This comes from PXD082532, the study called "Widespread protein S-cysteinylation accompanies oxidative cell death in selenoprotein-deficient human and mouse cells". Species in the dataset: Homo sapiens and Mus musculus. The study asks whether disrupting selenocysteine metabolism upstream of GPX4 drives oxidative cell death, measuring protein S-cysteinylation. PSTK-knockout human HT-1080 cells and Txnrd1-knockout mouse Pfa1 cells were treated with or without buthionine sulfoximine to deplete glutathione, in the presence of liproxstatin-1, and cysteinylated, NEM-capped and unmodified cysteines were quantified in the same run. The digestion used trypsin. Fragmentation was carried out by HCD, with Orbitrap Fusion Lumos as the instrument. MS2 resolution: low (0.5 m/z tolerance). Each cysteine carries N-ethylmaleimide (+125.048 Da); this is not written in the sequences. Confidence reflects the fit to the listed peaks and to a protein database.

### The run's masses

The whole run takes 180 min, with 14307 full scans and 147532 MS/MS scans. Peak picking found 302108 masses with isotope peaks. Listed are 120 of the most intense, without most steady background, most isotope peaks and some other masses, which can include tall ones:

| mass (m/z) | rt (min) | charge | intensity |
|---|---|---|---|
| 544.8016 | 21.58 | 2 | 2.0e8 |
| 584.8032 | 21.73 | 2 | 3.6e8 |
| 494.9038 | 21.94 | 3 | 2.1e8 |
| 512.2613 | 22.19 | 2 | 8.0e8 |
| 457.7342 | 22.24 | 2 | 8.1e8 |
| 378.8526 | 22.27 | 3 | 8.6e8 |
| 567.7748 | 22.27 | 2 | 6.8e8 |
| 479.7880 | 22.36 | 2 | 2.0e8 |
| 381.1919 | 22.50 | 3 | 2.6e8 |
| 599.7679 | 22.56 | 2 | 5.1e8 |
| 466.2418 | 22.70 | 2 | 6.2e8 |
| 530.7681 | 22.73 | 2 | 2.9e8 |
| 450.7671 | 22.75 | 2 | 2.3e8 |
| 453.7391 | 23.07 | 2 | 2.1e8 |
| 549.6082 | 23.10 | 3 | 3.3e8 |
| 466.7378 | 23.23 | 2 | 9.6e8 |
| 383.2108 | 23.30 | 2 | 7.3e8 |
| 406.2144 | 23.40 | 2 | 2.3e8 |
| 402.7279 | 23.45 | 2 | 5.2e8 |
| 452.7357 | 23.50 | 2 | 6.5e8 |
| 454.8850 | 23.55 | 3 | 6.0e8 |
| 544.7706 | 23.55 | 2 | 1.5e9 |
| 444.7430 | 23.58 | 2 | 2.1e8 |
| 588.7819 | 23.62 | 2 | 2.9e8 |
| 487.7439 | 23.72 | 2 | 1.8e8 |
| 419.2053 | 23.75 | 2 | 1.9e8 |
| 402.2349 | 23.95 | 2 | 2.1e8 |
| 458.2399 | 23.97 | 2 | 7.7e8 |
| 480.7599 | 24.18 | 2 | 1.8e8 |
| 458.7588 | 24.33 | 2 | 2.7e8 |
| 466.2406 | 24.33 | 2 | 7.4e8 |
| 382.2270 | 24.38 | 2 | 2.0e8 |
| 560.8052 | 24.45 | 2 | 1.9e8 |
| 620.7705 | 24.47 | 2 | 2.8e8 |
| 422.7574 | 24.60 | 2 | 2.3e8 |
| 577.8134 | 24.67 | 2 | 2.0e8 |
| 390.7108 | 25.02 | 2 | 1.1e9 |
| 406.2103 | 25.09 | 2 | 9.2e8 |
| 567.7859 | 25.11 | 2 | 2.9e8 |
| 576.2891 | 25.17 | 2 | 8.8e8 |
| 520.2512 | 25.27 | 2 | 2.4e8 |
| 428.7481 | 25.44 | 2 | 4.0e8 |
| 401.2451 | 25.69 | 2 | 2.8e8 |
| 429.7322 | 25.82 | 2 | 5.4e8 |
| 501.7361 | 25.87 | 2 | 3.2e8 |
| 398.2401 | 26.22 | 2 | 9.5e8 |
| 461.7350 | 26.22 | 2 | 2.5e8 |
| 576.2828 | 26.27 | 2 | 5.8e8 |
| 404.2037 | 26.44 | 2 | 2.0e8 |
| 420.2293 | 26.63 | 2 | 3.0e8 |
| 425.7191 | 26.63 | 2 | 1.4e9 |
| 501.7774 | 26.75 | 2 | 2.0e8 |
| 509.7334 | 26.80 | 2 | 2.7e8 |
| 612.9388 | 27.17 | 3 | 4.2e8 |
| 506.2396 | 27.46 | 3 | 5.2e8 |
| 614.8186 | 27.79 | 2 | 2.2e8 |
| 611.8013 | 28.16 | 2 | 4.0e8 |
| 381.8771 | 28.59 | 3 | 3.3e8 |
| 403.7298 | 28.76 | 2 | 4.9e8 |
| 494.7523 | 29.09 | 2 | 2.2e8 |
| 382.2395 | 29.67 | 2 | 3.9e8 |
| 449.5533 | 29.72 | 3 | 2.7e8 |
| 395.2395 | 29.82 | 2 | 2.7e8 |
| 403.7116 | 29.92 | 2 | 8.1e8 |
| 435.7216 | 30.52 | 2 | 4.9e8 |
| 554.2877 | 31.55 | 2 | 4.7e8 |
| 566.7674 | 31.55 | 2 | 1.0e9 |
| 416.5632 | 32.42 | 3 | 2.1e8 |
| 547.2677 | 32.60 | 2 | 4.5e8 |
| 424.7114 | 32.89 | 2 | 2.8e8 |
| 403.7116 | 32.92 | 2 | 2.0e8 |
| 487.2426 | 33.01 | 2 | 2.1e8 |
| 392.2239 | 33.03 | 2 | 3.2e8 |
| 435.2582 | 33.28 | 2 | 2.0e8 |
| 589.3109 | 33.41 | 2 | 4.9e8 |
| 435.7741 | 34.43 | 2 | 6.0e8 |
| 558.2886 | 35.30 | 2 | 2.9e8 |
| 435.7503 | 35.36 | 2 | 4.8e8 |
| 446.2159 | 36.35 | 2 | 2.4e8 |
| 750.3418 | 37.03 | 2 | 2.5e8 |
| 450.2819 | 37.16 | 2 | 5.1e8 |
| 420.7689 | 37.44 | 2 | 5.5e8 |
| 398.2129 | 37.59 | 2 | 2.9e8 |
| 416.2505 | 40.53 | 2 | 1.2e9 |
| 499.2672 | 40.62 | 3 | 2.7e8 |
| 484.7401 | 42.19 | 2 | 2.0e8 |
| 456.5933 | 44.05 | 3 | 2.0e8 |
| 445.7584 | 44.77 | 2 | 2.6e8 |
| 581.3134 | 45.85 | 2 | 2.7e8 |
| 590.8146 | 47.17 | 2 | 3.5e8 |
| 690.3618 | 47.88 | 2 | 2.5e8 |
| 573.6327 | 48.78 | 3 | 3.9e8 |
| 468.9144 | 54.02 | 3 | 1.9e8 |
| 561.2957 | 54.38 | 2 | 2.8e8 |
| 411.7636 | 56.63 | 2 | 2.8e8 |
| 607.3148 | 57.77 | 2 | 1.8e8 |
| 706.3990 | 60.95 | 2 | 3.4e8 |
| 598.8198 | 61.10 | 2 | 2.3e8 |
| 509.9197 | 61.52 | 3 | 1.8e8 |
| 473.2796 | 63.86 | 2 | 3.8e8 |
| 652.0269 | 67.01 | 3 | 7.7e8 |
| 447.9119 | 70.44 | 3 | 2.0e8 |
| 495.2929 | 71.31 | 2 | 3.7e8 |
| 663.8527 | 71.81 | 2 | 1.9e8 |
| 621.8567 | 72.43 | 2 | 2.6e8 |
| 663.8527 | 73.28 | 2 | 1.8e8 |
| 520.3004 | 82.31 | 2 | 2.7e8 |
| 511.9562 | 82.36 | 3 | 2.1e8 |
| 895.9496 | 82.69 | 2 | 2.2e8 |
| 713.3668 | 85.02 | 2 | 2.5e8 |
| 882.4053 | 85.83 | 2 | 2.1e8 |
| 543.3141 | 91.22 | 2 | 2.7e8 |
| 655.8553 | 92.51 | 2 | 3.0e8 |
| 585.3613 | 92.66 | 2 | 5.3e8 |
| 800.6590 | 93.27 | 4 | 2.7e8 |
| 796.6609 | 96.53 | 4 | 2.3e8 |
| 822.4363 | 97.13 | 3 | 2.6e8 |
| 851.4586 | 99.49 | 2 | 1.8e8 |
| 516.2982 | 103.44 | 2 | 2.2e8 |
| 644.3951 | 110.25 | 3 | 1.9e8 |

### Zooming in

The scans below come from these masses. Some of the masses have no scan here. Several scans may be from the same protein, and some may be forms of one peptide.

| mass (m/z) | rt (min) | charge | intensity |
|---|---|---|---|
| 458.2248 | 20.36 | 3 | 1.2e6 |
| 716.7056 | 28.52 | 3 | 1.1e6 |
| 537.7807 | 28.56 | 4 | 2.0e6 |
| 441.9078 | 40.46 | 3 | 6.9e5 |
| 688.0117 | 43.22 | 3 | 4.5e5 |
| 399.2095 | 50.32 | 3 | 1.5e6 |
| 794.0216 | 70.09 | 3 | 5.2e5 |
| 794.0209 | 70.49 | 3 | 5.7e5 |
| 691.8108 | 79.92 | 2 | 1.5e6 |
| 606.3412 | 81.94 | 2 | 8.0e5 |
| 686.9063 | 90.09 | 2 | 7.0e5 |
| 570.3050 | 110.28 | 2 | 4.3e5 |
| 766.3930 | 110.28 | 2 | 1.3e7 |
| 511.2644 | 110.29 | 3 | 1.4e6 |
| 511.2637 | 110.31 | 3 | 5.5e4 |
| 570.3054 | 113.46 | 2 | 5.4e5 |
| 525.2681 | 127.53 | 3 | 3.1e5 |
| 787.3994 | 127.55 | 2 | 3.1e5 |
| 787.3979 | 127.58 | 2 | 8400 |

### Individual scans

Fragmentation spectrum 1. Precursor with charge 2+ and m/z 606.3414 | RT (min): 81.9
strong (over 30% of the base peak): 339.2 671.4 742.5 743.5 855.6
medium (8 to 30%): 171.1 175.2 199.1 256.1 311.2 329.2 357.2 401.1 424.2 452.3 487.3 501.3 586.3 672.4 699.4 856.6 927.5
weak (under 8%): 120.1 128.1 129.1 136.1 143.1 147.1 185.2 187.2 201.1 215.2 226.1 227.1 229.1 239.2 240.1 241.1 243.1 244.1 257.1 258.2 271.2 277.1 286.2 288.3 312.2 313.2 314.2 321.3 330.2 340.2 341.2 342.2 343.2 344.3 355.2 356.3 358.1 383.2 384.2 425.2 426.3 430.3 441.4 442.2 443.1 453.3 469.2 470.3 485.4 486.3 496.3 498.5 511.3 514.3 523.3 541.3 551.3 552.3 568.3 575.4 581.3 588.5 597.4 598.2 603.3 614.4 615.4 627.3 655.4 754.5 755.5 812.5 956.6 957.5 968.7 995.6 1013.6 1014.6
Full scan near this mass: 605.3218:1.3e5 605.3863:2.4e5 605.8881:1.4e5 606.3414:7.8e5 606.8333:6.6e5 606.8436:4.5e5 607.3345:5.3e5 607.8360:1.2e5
Labelled peaks: 586.3 [y6]; 699.4 [y7]; 487.3 [y5]; 329.2 [y3]; 927.5 [y9]; 311.2 [y3-H2O]; 175.2 [y1]; 812.5 [y8]; 383.2 [b4-NH3]; 430.3 [y4]; 496.3 [b5-NH3]; 568.3 [y6-H2O]; 485.4 [a5]
Putative IDs:
1) NGIDILVGTPGR	0.90
2) TRVEANSPLPK	0.05
The evidence is split between these peptides.
Protein: Nucleolar RNA helicase 2 (DDX21, Q9NR30, Homo sapiens) (or a close relative)

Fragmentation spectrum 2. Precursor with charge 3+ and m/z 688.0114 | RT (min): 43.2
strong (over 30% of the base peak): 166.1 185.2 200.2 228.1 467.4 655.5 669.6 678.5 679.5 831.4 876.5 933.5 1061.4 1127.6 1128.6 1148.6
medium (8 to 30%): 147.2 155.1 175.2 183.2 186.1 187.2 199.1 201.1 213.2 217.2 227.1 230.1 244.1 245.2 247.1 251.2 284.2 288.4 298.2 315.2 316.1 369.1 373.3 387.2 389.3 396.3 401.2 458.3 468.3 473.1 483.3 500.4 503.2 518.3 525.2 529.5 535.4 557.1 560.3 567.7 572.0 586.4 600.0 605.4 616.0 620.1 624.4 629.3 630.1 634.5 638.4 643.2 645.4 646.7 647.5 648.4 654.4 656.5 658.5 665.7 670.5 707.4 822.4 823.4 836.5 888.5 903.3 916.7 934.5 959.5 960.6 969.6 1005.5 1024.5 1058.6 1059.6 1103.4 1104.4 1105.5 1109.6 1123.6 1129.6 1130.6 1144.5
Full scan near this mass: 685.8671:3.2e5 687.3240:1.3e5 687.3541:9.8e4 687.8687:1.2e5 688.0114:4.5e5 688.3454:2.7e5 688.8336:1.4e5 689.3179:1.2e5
Labelled peaks: 467.4 [y9++]; 831.4 [y16++]; 933.5 [y9]; 678.5 [b13++]; 228.1 [y2-H2O]; 669.6 [b13-H2O++]; 147.2 [y1]; 959.5 [b9]; 187.2 [a2]; 934.5 [y9 isotope]; 1103.4 [y11]; 707.4 [y7]; 401.2 [b4]; 960.6 [b9 isotope]; 1058.6 [b10]; 620.1 [y6]; 836.5 [y8]
Putative IDs:
1) (+42.01)-TASVLSKDDVAPESGDTTVK	0.35
Protein: Ribosomal L1 domain-containing protein 1 (RSL1D1, O76021, Homo sapiens), if the peptide is right

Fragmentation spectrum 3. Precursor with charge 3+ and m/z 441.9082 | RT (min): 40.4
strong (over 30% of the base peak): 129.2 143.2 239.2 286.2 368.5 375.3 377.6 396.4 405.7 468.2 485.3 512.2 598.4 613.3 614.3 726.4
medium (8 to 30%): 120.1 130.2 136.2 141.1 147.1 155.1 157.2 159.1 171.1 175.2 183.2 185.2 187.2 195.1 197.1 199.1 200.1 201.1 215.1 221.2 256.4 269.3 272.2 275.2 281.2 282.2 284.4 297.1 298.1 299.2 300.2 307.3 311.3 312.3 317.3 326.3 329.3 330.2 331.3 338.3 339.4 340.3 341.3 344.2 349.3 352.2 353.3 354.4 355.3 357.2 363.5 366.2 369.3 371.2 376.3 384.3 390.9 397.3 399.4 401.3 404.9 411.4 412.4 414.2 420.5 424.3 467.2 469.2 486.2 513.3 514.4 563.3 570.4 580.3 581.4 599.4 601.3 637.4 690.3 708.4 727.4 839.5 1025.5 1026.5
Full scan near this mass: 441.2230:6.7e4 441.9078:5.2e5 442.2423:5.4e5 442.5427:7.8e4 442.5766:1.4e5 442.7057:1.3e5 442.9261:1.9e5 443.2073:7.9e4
Labelled peaks: 613.3 [y4]; 375.3 [y2]; 485.3 [b5]; 129.2 [y1-H2O]; 726.4 [y5]; 598.4 [b6 or y10++]; 512.2 [y3]; 614.3 [y4 isotope]; 357.2 [y2-H2O]; 420.5 [y6++]; 376.3 [y2 isotope]; 486.2 [b5 isotope]; 414.2 [b4]; 727.4 [y5 isotope]; 1025.5 [y8]; 299.2 [b3]; 147.1 [y1]; 1026.5 [y8 isotope]; 183.2 [b2-NH3]; 282.2 [b3-NH3]; 839.5 [y6]; 281.2 [b3-H2O]
Putative IDs:
1) KAVDALLTHCK	0.99
Protein: Ribosomal L1 domain-containing protein 1 (RSL1D1, O76021, Homo sapiens)

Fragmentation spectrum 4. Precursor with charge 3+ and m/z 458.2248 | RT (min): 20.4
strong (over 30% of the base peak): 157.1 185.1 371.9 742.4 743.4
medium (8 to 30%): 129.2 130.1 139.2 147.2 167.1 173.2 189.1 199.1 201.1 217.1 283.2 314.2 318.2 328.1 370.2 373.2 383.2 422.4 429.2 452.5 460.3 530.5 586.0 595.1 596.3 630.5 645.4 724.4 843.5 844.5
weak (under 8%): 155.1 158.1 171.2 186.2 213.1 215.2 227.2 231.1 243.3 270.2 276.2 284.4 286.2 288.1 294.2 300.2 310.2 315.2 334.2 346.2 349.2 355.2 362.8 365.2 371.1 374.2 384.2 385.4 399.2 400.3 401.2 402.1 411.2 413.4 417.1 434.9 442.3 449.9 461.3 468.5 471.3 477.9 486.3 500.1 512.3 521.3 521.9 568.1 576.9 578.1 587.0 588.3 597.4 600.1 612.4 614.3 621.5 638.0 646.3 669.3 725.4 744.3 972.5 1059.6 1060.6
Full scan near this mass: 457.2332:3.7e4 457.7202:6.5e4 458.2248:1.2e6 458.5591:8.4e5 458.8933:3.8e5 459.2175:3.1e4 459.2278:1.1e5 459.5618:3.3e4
Labelled peaks: 742.4 [y7]; 157.1 [a2]; 371.9 [y7++]; 185.1 [b2]; 743.4 [y7 isotope]; 373.2 [y3 or a4]; 460.3 [y4]; 129.2 [y1-H2O]; 645.4 [y6]; 422.4 [y8++]; 167.1 [b2-H2O]; 314.2 [b3]; 147.2 [y1]; 843.5 [y8]; 530.5 [y10++]; 586.0 [y11-H2O++]; 595.1 [y11++]; 452.5 [precursor-H2O+++]; 201.1 [b4++]; 383.2 [b4-H2O]; 724.4 [y7-H2O]; 630.5 [y12++]; 844.5 [y8 isotope]; 1059.6 [y10]; 646.3 [y6 isotope]; 401.2 [b4]; 972.5 [y9]; 588.3 [y5]; 442.3 [y4-H2O]; 461.3 [y4 isotope]; 725.4 [y7-H2O isotope]; 1060.6 [y10 isotope]; 286.2 [a3]; 276.2 [y2]
Putative IDs:
1) (+42.01)-AAESETPGKSPEK	0.90
Protein: Ribosomal L1 domain-containing protein 1 (RSL1D1, O76021, Homo sapiens)

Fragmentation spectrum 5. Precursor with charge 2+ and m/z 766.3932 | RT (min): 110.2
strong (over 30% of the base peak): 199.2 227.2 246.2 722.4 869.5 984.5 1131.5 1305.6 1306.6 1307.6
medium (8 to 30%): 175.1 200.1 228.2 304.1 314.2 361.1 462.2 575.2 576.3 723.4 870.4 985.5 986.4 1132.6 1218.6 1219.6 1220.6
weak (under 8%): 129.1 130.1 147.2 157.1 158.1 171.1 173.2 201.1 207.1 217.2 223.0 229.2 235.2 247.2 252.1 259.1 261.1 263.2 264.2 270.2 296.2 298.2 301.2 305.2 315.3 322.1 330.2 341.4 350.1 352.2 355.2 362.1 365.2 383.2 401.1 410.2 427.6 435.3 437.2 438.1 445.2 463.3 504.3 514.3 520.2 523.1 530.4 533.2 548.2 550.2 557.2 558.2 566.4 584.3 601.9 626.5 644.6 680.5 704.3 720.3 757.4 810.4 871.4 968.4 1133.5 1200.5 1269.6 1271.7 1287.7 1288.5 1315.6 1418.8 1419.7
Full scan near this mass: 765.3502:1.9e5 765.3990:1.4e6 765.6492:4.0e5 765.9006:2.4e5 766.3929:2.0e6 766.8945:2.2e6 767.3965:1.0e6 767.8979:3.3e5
Labelled peaks: 199.2 [a2]; 1305.6 [y11]; 1306.6 [y11 isotope]; 984.5 [y8]; 246.2 [y2]; 227.2 [b2]; 722.4 [y6]; 869.5 [y7]; 1131.5 [y9]; 1218.6 [y10]; 985.5 [y8 isotope]; 1219.6 [y10 isotope]; 870.4 [y7 isotope]; 1132.6 [y9 isotope]; 575.2 [y5]; 175.1 [y1]; 462.2 [y4]; 314.2 [b3]; 723.4 [y6 isotope]; 361.1 [y3]; 576.3 [y5 isotope]; 463.3 [y4 isotope]; 383.2 [b4-H2O]; 1200.5 [y10-H2O]; 296.2 [b3-H2O]; 548.2 [b5]; 520.2 [a5]; 445.2 [y4-NH3]; 401.1 [b4]; 435.3 [y7++]; 810.4 [b7]; 158.1 [y1-NH3]; 362.1 [y3 isotope]; 1418.8 [y12]; 530.4 [b5-H2O]; 704.3 [y6-H2O]; 157.1 [y1-H2O]
Putative IDs:
1) LLSSFDFFLTDAR	0.99
Protein: Ribosomal L1 domain-containing protein 1 (RSL1D1, O76021, Homo sapiens)

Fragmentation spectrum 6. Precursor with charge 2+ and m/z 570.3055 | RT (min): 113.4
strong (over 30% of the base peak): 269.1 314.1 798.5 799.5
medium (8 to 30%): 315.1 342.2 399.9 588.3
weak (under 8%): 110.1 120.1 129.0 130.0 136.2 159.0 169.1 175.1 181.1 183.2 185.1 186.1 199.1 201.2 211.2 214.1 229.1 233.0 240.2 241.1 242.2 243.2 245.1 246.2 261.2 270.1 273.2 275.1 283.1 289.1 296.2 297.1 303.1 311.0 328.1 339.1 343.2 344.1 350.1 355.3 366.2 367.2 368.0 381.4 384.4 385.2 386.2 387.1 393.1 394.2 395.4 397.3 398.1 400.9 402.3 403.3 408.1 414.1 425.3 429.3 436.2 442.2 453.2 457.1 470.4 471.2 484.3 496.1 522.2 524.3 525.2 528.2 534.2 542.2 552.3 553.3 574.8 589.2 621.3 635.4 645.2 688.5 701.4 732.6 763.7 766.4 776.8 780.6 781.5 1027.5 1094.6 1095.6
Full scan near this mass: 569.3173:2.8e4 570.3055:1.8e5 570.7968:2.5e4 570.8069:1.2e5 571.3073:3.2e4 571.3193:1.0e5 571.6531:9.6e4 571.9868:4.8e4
Labelled peaks: 798.5 [y7]; 314.1 [a2]; 799.5 [y7 isotope]; 588.3 [y5]; 399.9 [y7++]; 342.2 [b2]; 552.3 [b4]; 303.1 [y3]; 402.3 [y4]; 701.4 [y6]; 589.2 [y5 isotope]; 781.5 [y7-NH3]; 201.2 [a1]; 553.3 [b4 isotope]; 175.1 [y1]; 246.2 [y2]; 403.3 [y4 isotope]
Putative IDs:
1) CIPLWVGAR	0.99
Protein: BOS complex subunit TMEM147 (TMEM147, Q9BVK8, Homo sapiens)

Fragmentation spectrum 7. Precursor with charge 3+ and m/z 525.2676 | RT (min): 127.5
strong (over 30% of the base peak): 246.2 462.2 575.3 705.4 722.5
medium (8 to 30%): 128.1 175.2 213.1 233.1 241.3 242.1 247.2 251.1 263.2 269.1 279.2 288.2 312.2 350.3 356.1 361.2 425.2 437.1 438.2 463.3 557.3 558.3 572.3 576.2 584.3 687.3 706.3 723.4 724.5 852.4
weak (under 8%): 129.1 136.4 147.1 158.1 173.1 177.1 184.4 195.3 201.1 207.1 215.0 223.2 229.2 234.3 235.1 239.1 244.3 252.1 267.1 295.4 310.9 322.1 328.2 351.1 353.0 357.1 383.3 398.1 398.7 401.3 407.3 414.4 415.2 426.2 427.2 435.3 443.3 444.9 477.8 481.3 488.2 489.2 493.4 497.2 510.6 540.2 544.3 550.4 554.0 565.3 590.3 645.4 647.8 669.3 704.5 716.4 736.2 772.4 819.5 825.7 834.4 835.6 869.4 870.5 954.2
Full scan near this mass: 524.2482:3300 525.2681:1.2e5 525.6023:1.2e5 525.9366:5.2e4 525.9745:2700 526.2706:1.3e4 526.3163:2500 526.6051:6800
Relative to scan 5, this peptide measures about 42.01 Da heavier. The peaks in common include scan 5's y1, y2, y3, y4, y5, y6, y7 and y7++. Moved by the same mass: scan 5's b2 to 269.1, b3 to 356.1, b4 to 443.3, b5 to 590.3, b7 to 852.4.
Labelled peaks: 246.2 [y2]; 575.3 [y5]; 462.2 [y4]; 705.4 [b6]; 722.5 [y6]; 128.1 [a1]; 576.2 [y5 isotope]; 425.2 [b4-H2O]; 361.2 [y3]; 723.4 [y6 isotope]; 706.3 [b6 isotope]; 463.3 [y4 isotope]; 251.1 [b2-H2O]; 175.2 [y1]; 356.1 [b3]; 269.1 [b2]; 572.3 [b5-H2O]; 852.4 [b7]; 687.3 [b6-H2O]; 288.2 [y5++]; 229.2 [y2-NH3]; 443.3 [b4]; 158.1 [y1-NH3]; 869.4 [y7]; 426.2 [b4-H2O isotope]; 590.3 [b5]; 435.3 [y7++]; 328.2 [a3]; 870.5 [y7 isotope]; 834.4 [b7-H2O]
Putative IDs:
1) (+42.01)-LLSSFDFFLTDAR	0.85
Protein: Ribosomal L1 domain-containing protein 1 (RSL1D1, O76021, Homo sapiens)

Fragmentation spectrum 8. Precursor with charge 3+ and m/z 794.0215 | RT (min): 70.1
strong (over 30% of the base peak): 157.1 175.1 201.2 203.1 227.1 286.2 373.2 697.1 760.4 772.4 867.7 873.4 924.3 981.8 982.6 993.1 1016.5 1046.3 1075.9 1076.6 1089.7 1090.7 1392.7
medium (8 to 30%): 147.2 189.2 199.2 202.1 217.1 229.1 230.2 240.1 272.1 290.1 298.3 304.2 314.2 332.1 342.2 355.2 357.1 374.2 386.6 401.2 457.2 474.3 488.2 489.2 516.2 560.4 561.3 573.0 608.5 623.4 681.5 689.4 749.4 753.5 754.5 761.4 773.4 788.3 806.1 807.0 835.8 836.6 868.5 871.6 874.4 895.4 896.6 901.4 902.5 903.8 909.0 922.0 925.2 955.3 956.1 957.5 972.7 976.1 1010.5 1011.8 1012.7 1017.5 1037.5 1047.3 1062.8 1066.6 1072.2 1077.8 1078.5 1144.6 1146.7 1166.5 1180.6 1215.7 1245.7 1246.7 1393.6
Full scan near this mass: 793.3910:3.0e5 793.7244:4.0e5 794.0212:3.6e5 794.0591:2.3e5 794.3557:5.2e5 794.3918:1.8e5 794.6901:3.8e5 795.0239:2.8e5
Labelled peaks: 867.7 [y14++]; 1089.7 [y18++]; 981.8 [y16++]; 203.1 [b2]; 373.2 [y3]; 924.3 [y15++]; 175.1 [a2]; 772.4 [y7]; 1016.5 [y9]; 1046.3 [y17++]; 697.1 [y12++]; 1392.7 [y12]; 1245.7 [y11]; 773.4 [y7 isotope]; 1393.6 [y12 isotope]; 753.5 [y13++]; 290.1 [b3]; 272.1 [b3-H2O]; 355.2 [y3-H2O]; 623.4 [y11++]; 788.3 [precursor-H2O+++]; 374.2 [y3 isotope]; 901.4 [y8]; 401.2 [b4-H2O]; 147.2 [y1]; 1017.5 [y9 isotope]; 474.3 [y4]; 561.3 [y5]; 1246.7 [y11 isotope]; 1144.6 [y10]; 516.2 [b5-H2O]; 573.0 [y10++]
Putative IDs:
1) SDSEDICLFTKDEPNSTPEK	0.99
Protein: Ribosomal L1 domain-containing protein 1 (RSL1D1, O76021, Homo sapiens)

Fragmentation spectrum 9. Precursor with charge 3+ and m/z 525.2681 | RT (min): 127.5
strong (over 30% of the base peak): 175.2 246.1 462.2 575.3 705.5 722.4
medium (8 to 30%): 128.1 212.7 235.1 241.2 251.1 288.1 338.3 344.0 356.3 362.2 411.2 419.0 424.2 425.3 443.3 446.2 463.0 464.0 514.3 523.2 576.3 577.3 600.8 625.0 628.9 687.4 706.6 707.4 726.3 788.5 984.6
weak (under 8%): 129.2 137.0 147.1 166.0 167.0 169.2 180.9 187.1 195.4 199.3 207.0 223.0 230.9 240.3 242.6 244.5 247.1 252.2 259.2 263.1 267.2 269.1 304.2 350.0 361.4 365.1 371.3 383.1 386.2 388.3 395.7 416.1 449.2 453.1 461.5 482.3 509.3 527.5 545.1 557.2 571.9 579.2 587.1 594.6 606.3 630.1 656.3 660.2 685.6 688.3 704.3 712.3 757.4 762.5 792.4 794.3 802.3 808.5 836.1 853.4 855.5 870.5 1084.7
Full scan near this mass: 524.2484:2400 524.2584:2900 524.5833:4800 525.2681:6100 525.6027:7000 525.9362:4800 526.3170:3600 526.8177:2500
Same precursor as scan 7 and at about the same time. Shared peaks include that scan's b3, b4, y1, y2, y4, y5 and y6.
Labelled peaks: 462.2 [y4]; 246.1 [y2]; 575.3 [y5]; 722.4 [y6]; 175.2 [y1]; 576.3 [y5 isotope]; 463.0 [y4 isotope]; 425.3 [b4-H2O]; 251.1 [b2-H2O]; 241.2 [a2]; 128.1 [a1]; 600.8 [y10-H2O++]; 443.3 [b4]; 356.3 [b3]; 984.6 [y8]
Putative IDs:
1) (+42.01)-LLSSFDFFLTDAR	0.85
Protein: Ribosomal L1 domain-containing protein 1 (RSL1D1, O76021, Homo sapiens)

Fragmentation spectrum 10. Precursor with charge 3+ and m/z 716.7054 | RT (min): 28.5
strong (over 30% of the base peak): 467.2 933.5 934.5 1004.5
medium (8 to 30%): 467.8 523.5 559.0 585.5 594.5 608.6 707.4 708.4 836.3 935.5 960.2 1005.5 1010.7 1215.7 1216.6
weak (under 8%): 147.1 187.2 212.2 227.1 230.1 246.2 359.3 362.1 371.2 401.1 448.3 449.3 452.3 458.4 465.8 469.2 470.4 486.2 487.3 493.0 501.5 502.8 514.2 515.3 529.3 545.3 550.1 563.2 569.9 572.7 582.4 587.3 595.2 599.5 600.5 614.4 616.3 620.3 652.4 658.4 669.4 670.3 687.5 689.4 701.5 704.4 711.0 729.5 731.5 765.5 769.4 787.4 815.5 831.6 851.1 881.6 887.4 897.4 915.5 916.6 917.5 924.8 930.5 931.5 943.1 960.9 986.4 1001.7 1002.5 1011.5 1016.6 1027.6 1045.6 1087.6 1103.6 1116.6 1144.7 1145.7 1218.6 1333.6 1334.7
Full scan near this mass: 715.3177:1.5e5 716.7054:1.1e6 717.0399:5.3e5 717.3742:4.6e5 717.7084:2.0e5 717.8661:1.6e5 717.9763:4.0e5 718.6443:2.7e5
Labelled peaks: 933.5 [y9]; 934.5 [y9 isotope]; 467.2 [y9++]; 1004.5 [y10]; 707.4 [y7]; 1215.7 [b12]; 523.5 [b10++]; 608.6 [b12++]; 1010.7 [y20++]; 1005.5 [y10 isotope]; 836.3 [y8]; 960.2 [y19++]; 1216.6 [b12 isotope]; 708.4 [y7 isotope]; 600.5 [b6]; 487.3 [b5]; 448.3 [y4]; 687.5 [b7]; 545.3 [y5-H2O]; 1103.6 [y11]; 502.8 [y10++]; 731.5 [y14++]; 246.2 [y2]; 1333.6 [y13]; 620.3 [y6]; 831.6 [y16++]; 1144.7 [b11]; 1334.7 [y13 isotope]; 1027.6 [b10-H2O]; 147.1 [y1]; 1045.6 [b10]; 930.5 [b9]; 230.1 [b2]; 563.2 [y5]; 371.2 [b4-NH3]; 689.4 [y7-H2O]; 1218.6 [y12]; 815.5 [b8]; 1145.7 [b11 isotope]; 449.3 [y4 isotope]; 669.4 [b7-H2O]; 212.2 [b2-H2O]
Putative IDs:
1) KTASVLSKDDVAPESGDTTVK	0.99
Protein: Ribosomal L1 domain-containing protein 1 (RSL1D1, O76021, Homo sapiens)

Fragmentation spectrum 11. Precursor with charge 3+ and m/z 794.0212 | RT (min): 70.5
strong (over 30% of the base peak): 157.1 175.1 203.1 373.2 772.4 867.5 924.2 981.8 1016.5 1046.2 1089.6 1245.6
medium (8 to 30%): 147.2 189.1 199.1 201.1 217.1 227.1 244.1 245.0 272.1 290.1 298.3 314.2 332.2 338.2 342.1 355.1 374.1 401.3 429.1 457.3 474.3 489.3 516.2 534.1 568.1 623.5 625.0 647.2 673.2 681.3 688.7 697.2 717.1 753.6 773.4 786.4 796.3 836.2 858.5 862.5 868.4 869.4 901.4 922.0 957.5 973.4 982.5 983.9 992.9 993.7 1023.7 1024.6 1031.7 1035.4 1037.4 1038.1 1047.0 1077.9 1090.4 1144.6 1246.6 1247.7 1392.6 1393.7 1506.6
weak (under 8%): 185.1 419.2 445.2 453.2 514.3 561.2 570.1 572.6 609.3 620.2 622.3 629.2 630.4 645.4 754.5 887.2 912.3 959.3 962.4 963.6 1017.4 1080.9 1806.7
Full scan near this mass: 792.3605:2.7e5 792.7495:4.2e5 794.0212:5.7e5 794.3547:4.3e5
The same precursor as scan 8 and at about the same time. Shared peaks include scan 8's y12, y12++, y13++, y14++, y15++, y16++, y17++ and y18++.
Labelled peaks: 373.2 [y3]; 981.8 [y16++]; 867.5 [y14++]; 1089.6 [y18++]; 175.1 [a2]; 924.2 [y15++]; 203.1 [b2]; 772.4 [y7]; 1046.2 [y17++]; 1016.5 [y9]; 1245.6 [y11]; 1144.6 [y10]; 1392.6 [y12]; 457.3 [y4-NH3]; 290.1 [b3]; 697.2 [y12++]; 1246.6 [y11 isotope]; 623.5 [y11++]; 534.1 [b5]; 474.3 [y4]; 858.5 [y14-H2O++]; 272.1 [b3-H2O]; 753.6 [y13++]; 338.2 [y6++]; 1393.7 [y12 isotope]; 773.4 [y7 isotope]; 147.2 [y1]; 901.4 [y8]; 516.2 [b5-H2O]; 647.2 [b6]; 796.3 [b13-NH3++ or b13-H2O++]; 374.1 [y3 isotope]; 1017.4 [y9 isotope]; 561.2 [y5]; 629.2 [b6-H2O]; 419.2 [b4]; 185.1 [b2-H2O]
Putative IDs:
1) SDSEDICLFTKDEPNSTPEK	0.99
Protein: Ribosomal L1 domain-containing protein 1 (RSL1D1, O76021, Homo sapiens)

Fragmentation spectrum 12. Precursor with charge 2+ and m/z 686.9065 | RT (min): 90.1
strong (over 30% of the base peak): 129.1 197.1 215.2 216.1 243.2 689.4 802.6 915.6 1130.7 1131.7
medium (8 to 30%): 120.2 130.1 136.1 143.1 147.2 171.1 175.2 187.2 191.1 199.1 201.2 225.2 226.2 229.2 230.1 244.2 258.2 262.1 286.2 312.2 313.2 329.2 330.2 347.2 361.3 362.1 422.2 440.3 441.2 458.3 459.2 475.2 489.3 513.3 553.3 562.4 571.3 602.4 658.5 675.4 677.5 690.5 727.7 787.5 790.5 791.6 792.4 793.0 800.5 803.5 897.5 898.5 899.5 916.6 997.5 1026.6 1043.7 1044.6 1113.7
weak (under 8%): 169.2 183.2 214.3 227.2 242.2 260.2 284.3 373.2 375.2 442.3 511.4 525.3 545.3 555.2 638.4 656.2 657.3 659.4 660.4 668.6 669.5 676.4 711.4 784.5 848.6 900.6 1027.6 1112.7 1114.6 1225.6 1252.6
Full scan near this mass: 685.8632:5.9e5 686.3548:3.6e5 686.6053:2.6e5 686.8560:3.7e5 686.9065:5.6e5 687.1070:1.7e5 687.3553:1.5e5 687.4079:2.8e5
Labelled peaks: 1130.7 [y10]; 215.2 [a2]; 802.6 [y7]; 915.6 [y8]; 689.4 [y6]; 1131.7 [y10 isotope]; 243.2 [b2]; 129.1 [y1-H2O]; 803.5 [y7 isotope]; 225.2 [b2-H2O]; 916.6 [y8 isotope]; 440.3 [b4-H2O]; 571.3 [b5]; 147.2 [y1]; 1043.7 [y9]; 690.5 [y6 isotope]; 602.4 [y5]; 361.3 [y3]; 312.2 [b3-H2O]; 458.3 [b4]; 489.3 [y4]; 330.2 [b3]; 1113.7 [b10]; 553.3 [b5-H2O]; 1044.6 [y9 isotope]; 242.2 [y2-H2O]; 1112.7 [y10-H2O]; 260.2 [y2]; 784.5 [y7-H2O]; 1114.6 [b10 isotope]
Putative IDs:
1) (+42.01)-TVSQIISLQTLK	0.70
Protein: Ribosomal L1 domain-containing protein 1 (RSL1D1, O76021, Homo sapiens), if the peptide is right

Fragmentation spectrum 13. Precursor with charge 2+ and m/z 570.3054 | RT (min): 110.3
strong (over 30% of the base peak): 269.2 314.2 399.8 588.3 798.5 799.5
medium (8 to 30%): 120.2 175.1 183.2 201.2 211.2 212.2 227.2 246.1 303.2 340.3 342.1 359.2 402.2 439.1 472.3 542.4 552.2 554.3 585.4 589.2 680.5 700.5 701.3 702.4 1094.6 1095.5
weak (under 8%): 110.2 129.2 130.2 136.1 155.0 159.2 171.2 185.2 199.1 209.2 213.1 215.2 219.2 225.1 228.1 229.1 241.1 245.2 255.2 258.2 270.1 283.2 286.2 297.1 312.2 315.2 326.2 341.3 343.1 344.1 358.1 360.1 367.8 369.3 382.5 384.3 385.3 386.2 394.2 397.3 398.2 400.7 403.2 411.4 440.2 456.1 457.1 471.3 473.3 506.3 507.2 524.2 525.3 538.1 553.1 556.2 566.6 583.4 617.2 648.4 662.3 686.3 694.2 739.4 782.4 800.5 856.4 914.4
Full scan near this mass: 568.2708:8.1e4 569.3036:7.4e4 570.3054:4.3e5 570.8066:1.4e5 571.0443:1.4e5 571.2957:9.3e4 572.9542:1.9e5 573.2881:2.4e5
The same precursor as scan 6, but 3 min earlier. The peaks in common include that scan's y1, y2, y3, y4, y5, y6, y7 and y7++.
Labelled peaks: 798.5 [y7]; 588.3 [y5]; 314.2 [a2]; 799.5 [y7 isotope]; 399.8 [y7++]; 402.2 [y4]; 701.3 [y6]; 303.2 [y3]; 342.1 [b2]; 589.2 [y5 isotope]; 439.1 [b3]; 175.1 [y1]; 552.2 [b4]; 201.2 [a1]; 702.4 [y6 isotope]; 246.1 [y2]; 553.1 [b4 isotope]; 159.2 [immonium W]; 286.2 [y3-NH3]; 403.2 [y4 isotope]; 440.2 [b3 isotope]; 385.3 [y4-NH3]
Putative IDs:
1) CIPLWVGAR	0.99
Protein: BOS complex subunit TMEM147 (TMEM147, Q9BVK8, Homo sapiens)

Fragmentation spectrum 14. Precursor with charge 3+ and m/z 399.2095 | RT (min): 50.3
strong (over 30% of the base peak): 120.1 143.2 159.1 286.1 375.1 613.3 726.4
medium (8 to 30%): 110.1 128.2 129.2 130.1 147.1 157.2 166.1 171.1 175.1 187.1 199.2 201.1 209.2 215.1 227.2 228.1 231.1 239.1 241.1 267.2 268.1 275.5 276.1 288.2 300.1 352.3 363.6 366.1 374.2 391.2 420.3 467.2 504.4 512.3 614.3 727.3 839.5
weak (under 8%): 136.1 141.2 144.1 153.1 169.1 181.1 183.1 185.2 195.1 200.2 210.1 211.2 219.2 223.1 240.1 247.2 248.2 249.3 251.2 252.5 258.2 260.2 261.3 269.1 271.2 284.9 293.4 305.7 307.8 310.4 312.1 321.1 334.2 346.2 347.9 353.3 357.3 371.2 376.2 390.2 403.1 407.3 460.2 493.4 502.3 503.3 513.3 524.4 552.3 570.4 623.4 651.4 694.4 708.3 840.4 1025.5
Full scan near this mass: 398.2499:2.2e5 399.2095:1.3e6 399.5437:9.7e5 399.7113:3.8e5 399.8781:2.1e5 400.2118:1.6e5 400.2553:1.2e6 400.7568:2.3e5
Compared with scan 3, the neutral mass is about 128.10 Da lighter. Recurring here: scan 3's y1, y2, y3, y4, y5, y6, y6++ and y8. Moved by the same mass: that scan's b3 to 171.1 (b2 here), b4 to 286.1 (b3 here), b5 to 357.3 (b4 here).
Labelled peaks: 143.2 [a2]; 613.3 [y4]; 375.1 [y2]; 286.1 [b3]; 726.4 [y5]; 512.3 [y3]; 110.1 [immonium H]; 129.2 [y1-H2O]; 171.1 [b2]; 147.1 [y1]; 504.4 [y8-H2O++]; 839.5 [y6]; 420.3 [y6++]; 727.3 [y5 isotope]; 614.3 [y4 isotope]; 363.6 [y5++]; 376.2 [y2 isotope]; 357.3 [b4]; 840.4 [y6 isotope]; 258.2 [a3]; 1025.5 [y8]; 153.1 [b2-H2O]
Putative IDs:
1) AVDALLTHCK	0.99
Protein: Ribosomal L1 domain-containing protein 1 (RSL1D1, O76021, Homo sapiens)

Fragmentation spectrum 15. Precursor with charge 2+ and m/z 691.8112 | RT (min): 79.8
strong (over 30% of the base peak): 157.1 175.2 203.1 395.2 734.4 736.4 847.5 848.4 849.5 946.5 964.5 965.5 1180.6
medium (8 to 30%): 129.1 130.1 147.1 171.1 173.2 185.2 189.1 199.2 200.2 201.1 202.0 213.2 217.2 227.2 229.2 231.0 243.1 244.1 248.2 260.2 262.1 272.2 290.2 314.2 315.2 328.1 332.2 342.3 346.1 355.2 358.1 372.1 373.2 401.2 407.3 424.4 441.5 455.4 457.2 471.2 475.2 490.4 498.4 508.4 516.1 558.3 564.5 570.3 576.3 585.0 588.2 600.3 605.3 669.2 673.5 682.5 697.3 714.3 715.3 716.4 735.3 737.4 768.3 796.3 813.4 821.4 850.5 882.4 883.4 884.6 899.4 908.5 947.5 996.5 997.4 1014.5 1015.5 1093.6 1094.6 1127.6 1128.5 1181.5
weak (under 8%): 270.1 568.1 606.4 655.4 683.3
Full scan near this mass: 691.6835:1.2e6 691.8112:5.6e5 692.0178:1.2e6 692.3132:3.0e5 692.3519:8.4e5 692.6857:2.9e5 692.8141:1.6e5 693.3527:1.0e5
Compared with scan 11, the neutral mass is about 997.43 Da lighter. Shared peaks include scan 11's b2, b3 and y1. Moved by the same mass: that scan's y11 to 248.2 (y2 here), y12 to 395.2 (y3 here).
Labelled peaks: 964.5 [y7]; 203.1 [b2]; 736.4 [y5]; 849.5 [y6]; 965.5 [y7 isotope]; 1180.6 [y9]; 395.2 [y3]; 175.2 [a2]; 1093.6 [y8]; 490.4 [y4-H2O]; 248.2 [y2]; 147.1 [y1]; 1181.5 [y9 isotope]; 185.2 [b2-H2O]; 737.4 [y5 isotope]; 272.2 [b3-H2O]; 290.2 [b3]; 130.1 [y1-NH3]; 1094.6 [y8 isotope]; 129.1 [y1-H2O]; 850.5 [y6 isotope]; 516.1 [b5-H2O]; 508.4 [y4]; 401.2 [b4-H2O]; 262.1 [a3]
Putative IDs:
1) SDSEDICLFTK	0.99
Protein: Ribosomal L1 domain-containing protein 1 (RSL1D1, O76021, Homo sapiens)

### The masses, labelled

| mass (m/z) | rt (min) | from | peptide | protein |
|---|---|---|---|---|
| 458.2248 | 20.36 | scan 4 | (+42.01)-AAESETPGKSPEK | RSL1D1 |
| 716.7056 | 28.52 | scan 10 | KTASVLSKDDVAPESGDTTVK | RSL1D1 |
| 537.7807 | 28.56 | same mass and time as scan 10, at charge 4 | KTASVLSKDDVAPESGDTTVK | RSL1D1 |
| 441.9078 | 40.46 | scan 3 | KAVDALLTHCK | RSL1D1 |
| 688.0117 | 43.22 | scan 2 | (+42.01)-TASVLSKDDVAPESGDTTVK (only a guess) | RSL1D1, if the peptide is right |
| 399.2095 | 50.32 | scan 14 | AVDALLTHCK | RSL1D1 |
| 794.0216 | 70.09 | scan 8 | SDSEDICLFTKDEPNSTPEK | RSL1D1 |
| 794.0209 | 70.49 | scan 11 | SDSEDICLFTKDEPNSTPEK | RSL1D1 |
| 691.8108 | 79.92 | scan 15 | SDSEDICLFTK | RSL1D1 |
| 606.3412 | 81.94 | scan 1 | NGIDILVGTPGR | DDX21 (or a close relative) |
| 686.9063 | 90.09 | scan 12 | (+42.01)-TVSQIISLQTLK (uncertain) | RSL1D1, if the peptide is right |
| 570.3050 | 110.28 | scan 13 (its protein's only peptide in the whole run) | CIPLWVGAR | TMEM147 (rests on one peptide) |
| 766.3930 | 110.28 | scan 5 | LLSSFDFFLTDAR | RSL1D1 |
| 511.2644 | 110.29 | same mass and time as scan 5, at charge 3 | LLSSFDFFLTDAR | RSL1D1 |
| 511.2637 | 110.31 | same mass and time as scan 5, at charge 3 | LLSSFDFFLTDAR | RSL1D1 |
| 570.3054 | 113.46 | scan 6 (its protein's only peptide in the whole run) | CIPLWVGAR | TMEM147 (rests on one peptide) |
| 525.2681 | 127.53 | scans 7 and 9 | (+42.01)-LLSSFDFFLTDAR | RSL1D1 |
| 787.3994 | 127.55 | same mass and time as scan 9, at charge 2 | (+42.01)-LLSSFDFFLTDAR | RSL1D1 |
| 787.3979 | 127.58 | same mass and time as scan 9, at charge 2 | (+42.01)-LLSSFDFFLTDAR | RSL1D1 |

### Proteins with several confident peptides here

- Scans 3, 4, 5, 7, 8, 9, 10, 11, 14 and 15: 7 peptides of Ribosomal L1 domain-containing protein 1 (RSL1D1, O76021, Homo sapiens). These scans cover residues 38-48, 90-109, 148-160, 311-331 and 418-430 of its 490 residues. Scans 2 and 12 may belong here too.